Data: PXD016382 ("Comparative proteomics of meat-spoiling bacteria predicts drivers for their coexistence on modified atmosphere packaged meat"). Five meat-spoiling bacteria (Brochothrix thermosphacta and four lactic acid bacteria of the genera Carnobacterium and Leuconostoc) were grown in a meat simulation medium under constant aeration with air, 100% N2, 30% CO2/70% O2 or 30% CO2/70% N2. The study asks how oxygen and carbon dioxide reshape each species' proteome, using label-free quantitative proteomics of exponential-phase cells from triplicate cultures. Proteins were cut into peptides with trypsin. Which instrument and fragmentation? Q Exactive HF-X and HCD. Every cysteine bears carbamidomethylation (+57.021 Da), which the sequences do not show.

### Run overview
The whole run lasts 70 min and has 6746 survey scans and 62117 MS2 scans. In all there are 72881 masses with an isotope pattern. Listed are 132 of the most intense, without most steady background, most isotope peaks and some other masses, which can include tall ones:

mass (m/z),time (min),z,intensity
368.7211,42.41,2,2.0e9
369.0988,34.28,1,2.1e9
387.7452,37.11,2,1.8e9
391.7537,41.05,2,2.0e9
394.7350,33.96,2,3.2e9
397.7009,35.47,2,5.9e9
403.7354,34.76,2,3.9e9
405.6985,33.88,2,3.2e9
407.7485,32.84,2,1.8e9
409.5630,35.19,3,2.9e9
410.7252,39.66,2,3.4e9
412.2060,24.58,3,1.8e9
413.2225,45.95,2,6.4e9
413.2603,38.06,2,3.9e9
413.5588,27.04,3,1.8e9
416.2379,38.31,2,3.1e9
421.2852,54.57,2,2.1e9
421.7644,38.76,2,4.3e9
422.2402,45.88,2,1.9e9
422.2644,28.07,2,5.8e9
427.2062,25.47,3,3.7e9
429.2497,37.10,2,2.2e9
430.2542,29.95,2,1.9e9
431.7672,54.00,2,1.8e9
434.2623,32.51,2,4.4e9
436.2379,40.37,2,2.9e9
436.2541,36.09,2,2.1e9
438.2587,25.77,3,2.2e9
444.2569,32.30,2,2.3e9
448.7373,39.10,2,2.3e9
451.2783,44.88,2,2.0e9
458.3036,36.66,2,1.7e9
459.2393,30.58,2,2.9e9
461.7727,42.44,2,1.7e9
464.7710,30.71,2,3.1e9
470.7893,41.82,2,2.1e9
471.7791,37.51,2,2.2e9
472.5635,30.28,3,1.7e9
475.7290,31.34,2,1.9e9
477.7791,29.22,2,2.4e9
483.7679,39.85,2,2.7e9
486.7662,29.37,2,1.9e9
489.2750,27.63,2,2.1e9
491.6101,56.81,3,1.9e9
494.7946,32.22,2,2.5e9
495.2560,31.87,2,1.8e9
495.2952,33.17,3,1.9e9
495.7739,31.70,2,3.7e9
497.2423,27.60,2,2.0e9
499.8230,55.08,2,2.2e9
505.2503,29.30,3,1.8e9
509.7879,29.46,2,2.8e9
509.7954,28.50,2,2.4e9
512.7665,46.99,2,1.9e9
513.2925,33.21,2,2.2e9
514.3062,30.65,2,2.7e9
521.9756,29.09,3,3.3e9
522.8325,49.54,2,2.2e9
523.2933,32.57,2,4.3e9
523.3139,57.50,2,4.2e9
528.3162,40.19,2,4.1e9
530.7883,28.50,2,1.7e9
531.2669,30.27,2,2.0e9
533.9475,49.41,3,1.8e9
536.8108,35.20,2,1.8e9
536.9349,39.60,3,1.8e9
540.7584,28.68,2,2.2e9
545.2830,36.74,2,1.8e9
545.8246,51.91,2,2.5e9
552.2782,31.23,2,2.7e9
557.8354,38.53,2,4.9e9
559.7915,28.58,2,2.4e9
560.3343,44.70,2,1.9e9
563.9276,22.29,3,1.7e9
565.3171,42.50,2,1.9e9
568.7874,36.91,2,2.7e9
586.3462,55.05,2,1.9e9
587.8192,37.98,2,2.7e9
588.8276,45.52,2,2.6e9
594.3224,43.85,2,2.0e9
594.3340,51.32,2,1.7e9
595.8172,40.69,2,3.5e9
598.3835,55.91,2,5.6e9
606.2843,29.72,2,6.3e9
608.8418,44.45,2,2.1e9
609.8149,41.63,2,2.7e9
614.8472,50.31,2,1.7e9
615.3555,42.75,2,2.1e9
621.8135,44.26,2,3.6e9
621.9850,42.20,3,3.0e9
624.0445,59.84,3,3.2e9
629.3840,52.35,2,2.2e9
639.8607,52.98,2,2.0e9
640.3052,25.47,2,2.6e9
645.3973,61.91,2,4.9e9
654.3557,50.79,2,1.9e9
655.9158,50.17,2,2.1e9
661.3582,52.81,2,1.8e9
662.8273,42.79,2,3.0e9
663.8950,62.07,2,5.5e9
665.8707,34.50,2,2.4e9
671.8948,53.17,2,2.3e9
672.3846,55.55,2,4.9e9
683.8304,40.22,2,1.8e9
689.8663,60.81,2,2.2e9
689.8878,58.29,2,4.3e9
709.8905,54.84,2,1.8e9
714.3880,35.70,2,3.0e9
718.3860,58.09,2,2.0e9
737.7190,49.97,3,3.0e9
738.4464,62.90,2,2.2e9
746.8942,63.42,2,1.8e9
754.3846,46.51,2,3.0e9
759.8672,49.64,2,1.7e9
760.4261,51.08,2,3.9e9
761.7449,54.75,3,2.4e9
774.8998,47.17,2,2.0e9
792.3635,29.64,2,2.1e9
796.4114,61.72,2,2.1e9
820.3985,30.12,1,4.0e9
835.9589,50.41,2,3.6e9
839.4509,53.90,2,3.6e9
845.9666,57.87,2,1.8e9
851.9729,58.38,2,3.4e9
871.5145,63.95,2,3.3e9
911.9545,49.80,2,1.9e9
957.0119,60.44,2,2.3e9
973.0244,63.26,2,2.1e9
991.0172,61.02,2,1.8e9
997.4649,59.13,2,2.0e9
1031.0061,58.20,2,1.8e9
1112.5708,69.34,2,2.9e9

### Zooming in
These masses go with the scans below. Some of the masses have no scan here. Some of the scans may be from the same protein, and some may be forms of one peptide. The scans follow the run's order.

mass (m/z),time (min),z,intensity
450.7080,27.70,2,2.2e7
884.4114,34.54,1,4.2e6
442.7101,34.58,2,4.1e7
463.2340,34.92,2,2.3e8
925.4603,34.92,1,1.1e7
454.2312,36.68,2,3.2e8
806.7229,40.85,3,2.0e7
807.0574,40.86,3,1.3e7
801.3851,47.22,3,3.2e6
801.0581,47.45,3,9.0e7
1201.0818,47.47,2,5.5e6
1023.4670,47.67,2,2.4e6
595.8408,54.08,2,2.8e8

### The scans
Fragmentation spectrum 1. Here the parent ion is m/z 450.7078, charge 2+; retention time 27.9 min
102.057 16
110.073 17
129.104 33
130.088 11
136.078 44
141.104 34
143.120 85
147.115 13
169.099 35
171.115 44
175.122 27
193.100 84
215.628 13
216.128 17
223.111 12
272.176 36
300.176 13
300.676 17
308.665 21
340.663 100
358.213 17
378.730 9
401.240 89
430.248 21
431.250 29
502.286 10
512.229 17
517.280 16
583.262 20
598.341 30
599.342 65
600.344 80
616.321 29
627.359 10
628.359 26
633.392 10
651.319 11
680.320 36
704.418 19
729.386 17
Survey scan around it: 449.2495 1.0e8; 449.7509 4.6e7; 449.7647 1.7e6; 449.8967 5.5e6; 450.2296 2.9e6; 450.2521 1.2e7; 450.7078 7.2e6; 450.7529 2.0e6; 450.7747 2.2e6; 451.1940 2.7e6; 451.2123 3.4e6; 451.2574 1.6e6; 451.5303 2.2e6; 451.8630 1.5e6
Explained peaks: 147.115: y1 +K | 512.229: y4 +SM(+15.99)M | 583.262: y5 +A | 680.320: y6 +P | 340.663: y6^2 | 129.104: y1-H2O | 130.088: y1-NH3 | 616.321: y6-CH4SO | 308.665: y6-CH4SO^2 | 193.100: a2 | 136.078: immonium Y
Likeliest peptide: GYPASM(+15.99)MK
Confidence in the match: 50%
Lower-ranked matches: GYPASMM(+15.99)K, probability 50%
Protein: NAD(P)/FAD-dependent oxidoreductase (MX635_02985, A0AAW8R6H7)

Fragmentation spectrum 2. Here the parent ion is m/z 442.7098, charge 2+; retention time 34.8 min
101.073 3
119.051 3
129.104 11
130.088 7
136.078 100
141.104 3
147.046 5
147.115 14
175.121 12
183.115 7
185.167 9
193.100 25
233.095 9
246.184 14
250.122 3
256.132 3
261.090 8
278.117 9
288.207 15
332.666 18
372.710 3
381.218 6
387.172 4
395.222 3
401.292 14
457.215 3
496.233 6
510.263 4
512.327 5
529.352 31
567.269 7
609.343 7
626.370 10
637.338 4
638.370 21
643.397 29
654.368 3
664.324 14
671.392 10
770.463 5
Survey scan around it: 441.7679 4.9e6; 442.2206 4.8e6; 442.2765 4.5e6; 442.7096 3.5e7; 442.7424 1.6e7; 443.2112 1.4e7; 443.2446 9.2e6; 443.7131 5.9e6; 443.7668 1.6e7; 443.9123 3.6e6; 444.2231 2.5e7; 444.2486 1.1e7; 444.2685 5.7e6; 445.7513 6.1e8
Explained peaks: 147.115: y1 +K | 496.233: y4 +SMM | 567.269: y5 +A | 664.324: y6 +P | 332.666: y6^2 | 129.104: y1-H2O | 130.088: y1-NH3 | 193.100: a2 | 256.132: int. PAS | 387.172: int. PASM | 136.078: immonium Y
Likeliest peptide: GYPASMMK
Confidence in the match: 99%
Lower-ranked matches: none
Protein: NAD(P)/FAD-dependent oxidoreductase (MX635_02985, A0AAW8R6H7)

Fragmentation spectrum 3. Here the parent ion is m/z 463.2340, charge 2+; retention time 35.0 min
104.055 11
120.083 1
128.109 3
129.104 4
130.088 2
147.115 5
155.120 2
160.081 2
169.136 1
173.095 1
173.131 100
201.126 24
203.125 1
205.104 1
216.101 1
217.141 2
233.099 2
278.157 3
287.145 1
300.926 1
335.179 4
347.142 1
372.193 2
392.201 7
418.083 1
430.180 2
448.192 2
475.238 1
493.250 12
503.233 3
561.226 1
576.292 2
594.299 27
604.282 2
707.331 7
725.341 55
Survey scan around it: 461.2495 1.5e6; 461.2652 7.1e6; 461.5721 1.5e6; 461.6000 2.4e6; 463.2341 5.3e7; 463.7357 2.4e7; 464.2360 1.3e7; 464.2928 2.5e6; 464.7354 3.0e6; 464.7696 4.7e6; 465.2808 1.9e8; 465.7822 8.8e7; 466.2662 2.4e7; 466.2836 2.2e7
Explained peaks: 147.115: y1 +K | 278.157: y2 +M | 335.179: y3 +G | 392.201: y4 +G | 493.250: y5 +T | 594.299: y6 +T | 725.341: y7 +M | 201.126: b2 +SL | 129.104: y1-H2O | 130.088: y1-NH3 | 475.238: y5-H2O | 576.292: y6-H2O | 707.331: y7-H2O | 173.131: a2 | 205.104: int. MT-CO | 216.101: int. TGG | 233.099: int. MT | 347.142: int. TGGM | 104.055: immonium M
Likeliest peptide: SLMTTGGMK
Confidence in the match: 99%
Lower-ranked matches: none
Protein: NAD(P)/FAD-dependent oxidoreductase (MX635_02985, A0AAW8R6H7)

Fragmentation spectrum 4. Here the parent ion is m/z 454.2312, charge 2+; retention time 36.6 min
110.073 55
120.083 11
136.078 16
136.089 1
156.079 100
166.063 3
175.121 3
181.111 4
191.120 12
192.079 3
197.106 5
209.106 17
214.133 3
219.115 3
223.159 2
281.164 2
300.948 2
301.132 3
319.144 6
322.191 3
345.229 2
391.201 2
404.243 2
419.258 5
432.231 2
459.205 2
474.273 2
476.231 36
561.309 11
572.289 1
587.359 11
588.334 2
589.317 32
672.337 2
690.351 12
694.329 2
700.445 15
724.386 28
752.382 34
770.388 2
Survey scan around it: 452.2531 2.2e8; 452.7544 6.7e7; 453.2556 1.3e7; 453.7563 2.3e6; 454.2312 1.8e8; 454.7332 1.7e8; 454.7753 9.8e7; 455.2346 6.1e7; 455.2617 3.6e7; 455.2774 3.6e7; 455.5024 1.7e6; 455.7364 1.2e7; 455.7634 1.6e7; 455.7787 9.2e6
Explained peaks: 156.079: y1 +H | 319.144: y2 +Y | 432.231: y3 +L | 694.329: y5 +FD | 214.133: b2 +GR | 476.231: b4 +FD | 589.317: b5 +L | 752.382: b6 +Y | 301.132: y2-H2O | 197.106: b2-NH3 | 459.205: b4-NH3 | 572.289: b5-NH3 | 724.386: a6 | 110.073: immonium H | 120.083: immonium F | 136.078: immonium Y
Likeliest peptide: GRFDLYH
Confidence in the match: 98%
Lower-ranked matches: none
Protein: NAD(P)/FAD-dependent oxidoreductase (MX635_02985, A0AAW8R6H7)

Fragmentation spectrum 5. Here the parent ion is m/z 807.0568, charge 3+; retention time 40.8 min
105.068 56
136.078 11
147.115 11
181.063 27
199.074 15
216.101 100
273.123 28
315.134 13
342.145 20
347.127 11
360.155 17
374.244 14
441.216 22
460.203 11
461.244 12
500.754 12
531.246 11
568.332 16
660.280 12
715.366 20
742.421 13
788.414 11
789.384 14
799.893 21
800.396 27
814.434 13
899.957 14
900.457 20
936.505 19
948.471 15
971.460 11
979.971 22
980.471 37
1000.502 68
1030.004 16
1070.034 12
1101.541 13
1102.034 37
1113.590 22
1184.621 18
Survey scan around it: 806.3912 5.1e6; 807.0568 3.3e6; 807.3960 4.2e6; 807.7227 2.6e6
Explained peaks: 147.115: y1 +K | 374.244: y3 +NL | 568.332: y5 +GH | 715.366: y6 +M(+15.99) | 814.434: y7 +V | 1000.502: y9 +GE | 500.754: y9^2 | 1113.590: y10 +I | 1184.621: y11 +A | 799.893: y15^2 | 899.957: y17^2 +SI | 979.971: y18^2 +C | 1101.541: y21^2 +GSV | 216.101: b2 +SQ | 273.123: b3 +G | 360.155: b4 +S | 936.505: y9-CH4SO | 971.460: y18-NH3^2 | 199.074: b2-NH3 | 342.145: b4-H2O | 441.216: b5-H2O | 315.134: int. NEA | 800.396: y15^2+i | 900.457: y17^2+i | 980.471: y18^2+i | 1102.034: y21^2+i
Likeliest peptide: SQGSVCSIGNNEAIGEVM(+15.99)GHNLK via the M+2 peak
Confidence in the match: 90%
Lower-ranked matches: none
Protein: NAD(P)/FAD-dependent oxidoreductase (MX635_02985, A0AAW8R6H7)

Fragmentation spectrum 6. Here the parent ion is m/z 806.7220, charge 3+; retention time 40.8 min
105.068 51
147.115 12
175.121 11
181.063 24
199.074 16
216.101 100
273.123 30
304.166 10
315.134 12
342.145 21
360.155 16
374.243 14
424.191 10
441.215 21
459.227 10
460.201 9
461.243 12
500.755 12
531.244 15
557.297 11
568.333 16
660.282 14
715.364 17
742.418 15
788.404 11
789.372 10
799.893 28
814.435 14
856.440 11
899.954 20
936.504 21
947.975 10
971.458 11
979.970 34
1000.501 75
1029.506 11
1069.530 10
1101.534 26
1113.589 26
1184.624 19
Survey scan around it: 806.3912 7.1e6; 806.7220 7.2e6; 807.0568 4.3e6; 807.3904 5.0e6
Explained peaks: 147.115: y1 +K | 374.243: y3 +NL | 568.333: y5 +GH | 715.364: y6 +M(+15.99) | 814.435: y7 +V | 1000.501: y9 +GE | 500.755: y9^2 | 1113.589: y10 +I | 557.297: y10^2 | 1184.624: y11 +A | 799.893: y15^2 | 856.440: y16^2 +I | 899.954: y17^2 +S | 979.970: y18^2 +C | 1029.506: y19^2 +V | 1101.534: y21^2 +GS | 216.101: b2 +SQ | 273.123: b3 +G | 360.155: b4 +S | 459.227: b5 +V | 936.504: y9-CH4SO | 947.975: y18-CH4SO^2 | 971.458: y18-NH3^2 | 1069.530: y21-CH4SO^2 | 199.074: b2-NH3 | 342.145: b4-H2O | 441.215: b5-H2O | 315.134: int. NEA
Likeliest peptide: SQGSVCSIGNNEAIGEVM(+15.99)GHNLK via the M+1 peak
Confidence in the match: 98%
Lower-ranked matches: none
Protein: NAD(P)/FAD-dependent oxidoreductase (MX635_02985, A0AAW8R6H7)

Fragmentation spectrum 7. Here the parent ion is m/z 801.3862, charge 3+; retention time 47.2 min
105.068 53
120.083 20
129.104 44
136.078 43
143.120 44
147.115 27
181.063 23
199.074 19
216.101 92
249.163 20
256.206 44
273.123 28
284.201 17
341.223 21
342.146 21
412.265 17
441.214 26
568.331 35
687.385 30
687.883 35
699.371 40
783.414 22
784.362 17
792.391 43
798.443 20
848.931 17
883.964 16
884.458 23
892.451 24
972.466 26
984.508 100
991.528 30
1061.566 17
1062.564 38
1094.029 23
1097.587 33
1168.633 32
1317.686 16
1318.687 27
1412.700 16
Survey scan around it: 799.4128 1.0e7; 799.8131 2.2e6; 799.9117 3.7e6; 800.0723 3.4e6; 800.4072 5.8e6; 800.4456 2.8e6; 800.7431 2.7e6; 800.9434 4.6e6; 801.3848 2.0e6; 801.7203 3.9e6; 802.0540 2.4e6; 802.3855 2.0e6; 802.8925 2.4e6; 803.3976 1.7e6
Explained peaks: 147.115: y1 +K | 568.331: y5 | 699.371: y6 +M | 798.443: y7 +V | 984.508: y9 +GE | 1097.587: y10 +I | 1168.633: y11 +A | 1412.700: y13 +N(+0.98)E | 792.391: y15^2 +GN | 848.931: y16^2 +I | 892.451: y17^2 +S | 972.466: y18^2 +C | 1094.029: y21^2 +GSV | 216.101: b2 +SQ | 273.123: b3 +G | 129.104: y1-H2O | 199.074: b2-NH3 | 342.146: b4-H2O | 441.214: b5-H2O
Likeliest peptide: SQGSVCSIGNN(+0.98)EAIGEVMGHNLK
Confidence in the match: 80%
Lower-ranked matches: SQGSVCSIGN(+0.98)NEAIGEVMGHNLK, probability 15%
Protein: NAD(P)/FAD-dependent oxidoreductase (MX635_02985, A0AAW8R6H7)

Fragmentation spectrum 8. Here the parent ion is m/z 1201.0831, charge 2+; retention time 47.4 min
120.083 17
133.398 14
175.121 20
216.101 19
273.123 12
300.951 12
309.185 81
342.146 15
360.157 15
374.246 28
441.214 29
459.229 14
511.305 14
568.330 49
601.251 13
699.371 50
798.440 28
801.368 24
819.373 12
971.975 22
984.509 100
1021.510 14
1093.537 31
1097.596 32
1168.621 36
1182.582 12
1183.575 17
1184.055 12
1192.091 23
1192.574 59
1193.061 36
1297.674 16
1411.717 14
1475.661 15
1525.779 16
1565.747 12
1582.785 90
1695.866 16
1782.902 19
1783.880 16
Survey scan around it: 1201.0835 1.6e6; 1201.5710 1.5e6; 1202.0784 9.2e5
Explained peaks: 374.246: y3 +NLK | 511.305: y4 +H | 568.330: y5 +G | 699.371: y6 +M | 798.440: y7 +V | 984.509: y9 +GE | 1097.596: y10 +I | 1168.621: y11 +A | 1297.674: y12 +E | 1411.717: y13 +N | 1525.779: y14 +N | 1582.785: y15 +G | 1695.866: y16 +I | 1782.902: y17 +S | 971.975: y18^2 +C | 1021.510: y19^2 +V | 1093.537: y21^2 +GS | 216.101: b2 +SQ | 273.123: b3 +G | 360.157: b4 +S | 459.229: b5 +V | 819.373: b8 +CSI | 1565.747: y15-NH3 | 342.146: b4-H2O | 441.214: b5-H2O | 601.251: b6-H2O | 801.368: b8-H2O | 1192.091: precursor-H2O^2 | 1192.574: precursor-NH3^2
Likeliest peptide: SQGSVCSIGNNEAIGEVMGHNLK
Confidence in the match: 99%
Lower-ranked matches: none
Protein: NAD(P)/FAD-dependent oxidoreductase (MX635_02985, A0AAW8R6H7)

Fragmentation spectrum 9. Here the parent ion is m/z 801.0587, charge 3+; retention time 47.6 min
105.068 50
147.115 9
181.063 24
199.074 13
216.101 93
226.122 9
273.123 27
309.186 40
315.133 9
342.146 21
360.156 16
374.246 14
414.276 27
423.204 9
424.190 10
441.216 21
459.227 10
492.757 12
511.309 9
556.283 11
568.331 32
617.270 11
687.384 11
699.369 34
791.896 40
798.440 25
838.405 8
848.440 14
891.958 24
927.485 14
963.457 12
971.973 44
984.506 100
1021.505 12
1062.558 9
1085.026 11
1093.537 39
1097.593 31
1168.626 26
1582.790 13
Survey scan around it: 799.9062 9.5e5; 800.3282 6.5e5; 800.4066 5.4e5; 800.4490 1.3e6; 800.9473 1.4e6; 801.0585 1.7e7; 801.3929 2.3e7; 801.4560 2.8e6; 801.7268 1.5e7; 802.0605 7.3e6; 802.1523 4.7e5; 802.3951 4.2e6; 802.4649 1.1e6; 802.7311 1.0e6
Same neutral mass as scan 8, in a different charge state and at about the same time. Shared peaks include that scan's y7, y9, y10, y11, y15, y18^2, y19^2 and y21^2.
Explained peaks: 147.115: y1 +K | 374.246: y3 +NL | 511.309: y4 +H | 568.331: y5 +G | 699.369: y6 +M | 798.440: y7 +V | 927.485: y8 +E | 984.506: y9 +G | 492.757: y9^2 | 1097.593: y10 +I | 1168.626: y11 +A | 1582.790: y15 | 791.896: y15^2 | 848.440: y16^2 +I | 891.958: y17^2 +S | 971.973: y18^2 +C | 1021.505: y19^2 +V | 1093.537: y21^2 +GS | 216.101: b2 +SQ | 273.123: b3 +G | 360.156: b4 +S | 459.227: b5 +V | 963.457: y18-NH3^2 | 1085.026: y21-NH3^2 | 199.074: b2-NH3 | 342.146: b4-H2O | 441.216: b5-H2O | 315.133: int. NEA
Likeliest peptide: SQGSVCSIGNNEAIGEVMGHNLK
Confidence in the match: 99%
Lower-ranked matches: none
Protein: NAD(P)/FAD-dependent oxidoreductase (MX635_02985, A0AAW8R6H7)

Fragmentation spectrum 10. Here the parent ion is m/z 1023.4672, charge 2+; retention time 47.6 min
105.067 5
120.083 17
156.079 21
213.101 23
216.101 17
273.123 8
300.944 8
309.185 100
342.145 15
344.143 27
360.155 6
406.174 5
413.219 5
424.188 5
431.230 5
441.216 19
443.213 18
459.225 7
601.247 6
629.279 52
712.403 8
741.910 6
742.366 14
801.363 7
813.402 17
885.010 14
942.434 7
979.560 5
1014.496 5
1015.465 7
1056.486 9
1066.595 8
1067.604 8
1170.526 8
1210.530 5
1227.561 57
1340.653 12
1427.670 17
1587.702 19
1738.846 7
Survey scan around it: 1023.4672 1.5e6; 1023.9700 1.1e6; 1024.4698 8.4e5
Relative to scan 8, the neutral mass is about 355.23 Da lighter. Recurring here: that scan's b2, b3, b4 and b5. Moved by the same mass: scan 8's y4 to 156.079 (y1 here), y5 to 213.101 (y2 here), y6 to 344.143 (y3 here), y7 to 443.213 (y4 here), y9 to 629.279 (y6 here).
Explained peaks: 156.079: y1 +H | 213.101: y2 +G | 344.143: y3 +M | 443.213: y4 +V | 629.279: y6 +GE | 742.366: y7 +I | 813.402: y8 +A | 942.434: y9 +E | 1056.486: y10 +N | 1170.526: y11 +N | 1227.561: y12 +G | 1340.653: y13 +I | 1427.670: y14 +S | 1587.702: y15 +C | 216.101: b2 +SQ | 273.123: b3 +G | 360.155: b4 +S | 459.225: b5 +V | 1210.530: y12-NH3 | 342.145: b4-H2O | 441.216: b5-H2O | 601.247: b6-H2O | 801.363: b8-H2O | 431.230: a5
Likeliest peptide: SQGSVCSIGNNEAIGEVMGH
Confidence in the match: 99%
Lower-ranked matches: none
Protein: NAD(P)/FAD-dependent oxidoreductase (MX635_02985, A0AAW8R6H7)

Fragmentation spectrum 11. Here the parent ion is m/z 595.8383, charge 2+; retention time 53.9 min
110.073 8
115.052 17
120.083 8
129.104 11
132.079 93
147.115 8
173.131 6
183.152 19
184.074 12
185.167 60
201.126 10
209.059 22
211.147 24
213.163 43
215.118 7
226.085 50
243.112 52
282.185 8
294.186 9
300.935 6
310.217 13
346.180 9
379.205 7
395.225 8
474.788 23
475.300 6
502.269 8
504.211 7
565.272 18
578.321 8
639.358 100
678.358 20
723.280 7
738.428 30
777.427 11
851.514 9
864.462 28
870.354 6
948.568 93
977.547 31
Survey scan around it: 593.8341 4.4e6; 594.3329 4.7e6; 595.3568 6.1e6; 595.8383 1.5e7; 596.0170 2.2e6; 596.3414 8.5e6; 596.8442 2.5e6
Explained peaks: 147.115: y1 +K | 294.186: y2 +F | 639.358: y5 +PFT | 738.428: y6 +V | 851.514: y7 +I | 948.568: y8 +P | 474.788: y8^2 | 243.112: b2 +NQ | 129.104: y1-H2O | 226.085: b2-NH3 | 215.118: a2 | 183.152: int. PI-CO | 211.147: int. PI | 310.217: int. PIV | 346.180: int. PFT | 120.083: immonium F
Likeliest peptide: NQPIVPFTFK
Confidence in the match: 99%
Lower-ranked matches: none
Protein: NAD(P)/FAD-dependent oxidoreductase (MX635_02985, A0AAW8R6H7)
Probable second peptide in the scan: LVISVIGETMK (2+), giving 213.163: b2 | 379.205: y3 | 565.272: y5 | 678.358: y6 | 777.427: y7 | 864.462: y8 | 977.547: y9

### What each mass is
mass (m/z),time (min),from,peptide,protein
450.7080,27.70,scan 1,GYPASM(+15.99)MK (site uncertain),NAD(P)/FAD-dependent oxidoreductase (A0AAW8R6H7)
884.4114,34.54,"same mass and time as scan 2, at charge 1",GYPASMMK,NAD(P)/FAD-dependent oxidoreductase (A0AAW8R6H7)
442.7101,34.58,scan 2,GYPASMMK,NAD(P)/FAD-dependent oxidoreductase (A0AAW8R6H7)
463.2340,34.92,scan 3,SLMTTGGMK,NAD(P)/FAD-dependent oxidoreductase (A0AAW8R6H7)
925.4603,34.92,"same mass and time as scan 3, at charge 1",SLMTTGGMK,NAD(P)/FAD-dependent oxidoreductase (A0AAW8R6H7)
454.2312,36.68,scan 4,GRFDLYH,NAD(P)/FAD-dependent oxidoreductase (A0AAW8R6H7)
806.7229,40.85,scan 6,SQGSVCSIGNNEAIGEVM(+15.99)GHNLK via the M+1 peak,NAD(P)/FAD-dependent oxidoreductase (A0AAW8R6H7)
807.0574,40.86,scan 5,SQGSVCSIGNNEAIGEVM(+15.99)GHNLK via the M+2 peak,NAD(P)/FAD-dependent oxidoreductase (A0AAW8R6H7)
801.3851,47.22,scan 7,SQGSVCSIGNN(+0.98)EAIGEVMGHNLK (site uncertain),NAD(P)/FAD-dependent oxidoreductase (A0AAW8R6H7)
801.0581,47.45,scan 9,SQGSVCSIGNNEAIGEVMGHNLK,NAD(P)/FAD-dependent oxidoreductase (A0AAW8R6H7)
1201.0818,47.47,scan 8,SQGSVCSIGNNEAIGEVMGHNLK,NAD(P)/FAD-dependent oxidoreductase (A0AAW8R6H7)
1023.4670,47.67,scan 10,SQGSVCSIGNNEAIGEVMGH,NAD(P)/FAD-dependent oxidoreductase (A0AAW8R6H7)
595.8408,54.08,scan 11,NQPIVPFTFK,NAD(P)/FAD-dependent oxidoreductase (A0AAW8R6H7)

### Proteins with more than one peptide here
- Scans 1, 2, 3, 4, 5, 6, 7, 8, 9, 10 and 11: 6 peptides of NAD(P)/FAD-dependent oxidoreductase (MX635_02985, A0AAW8R6H7). These scans cover residues 334-374, 381-389 and 395-401 of its 401 residues.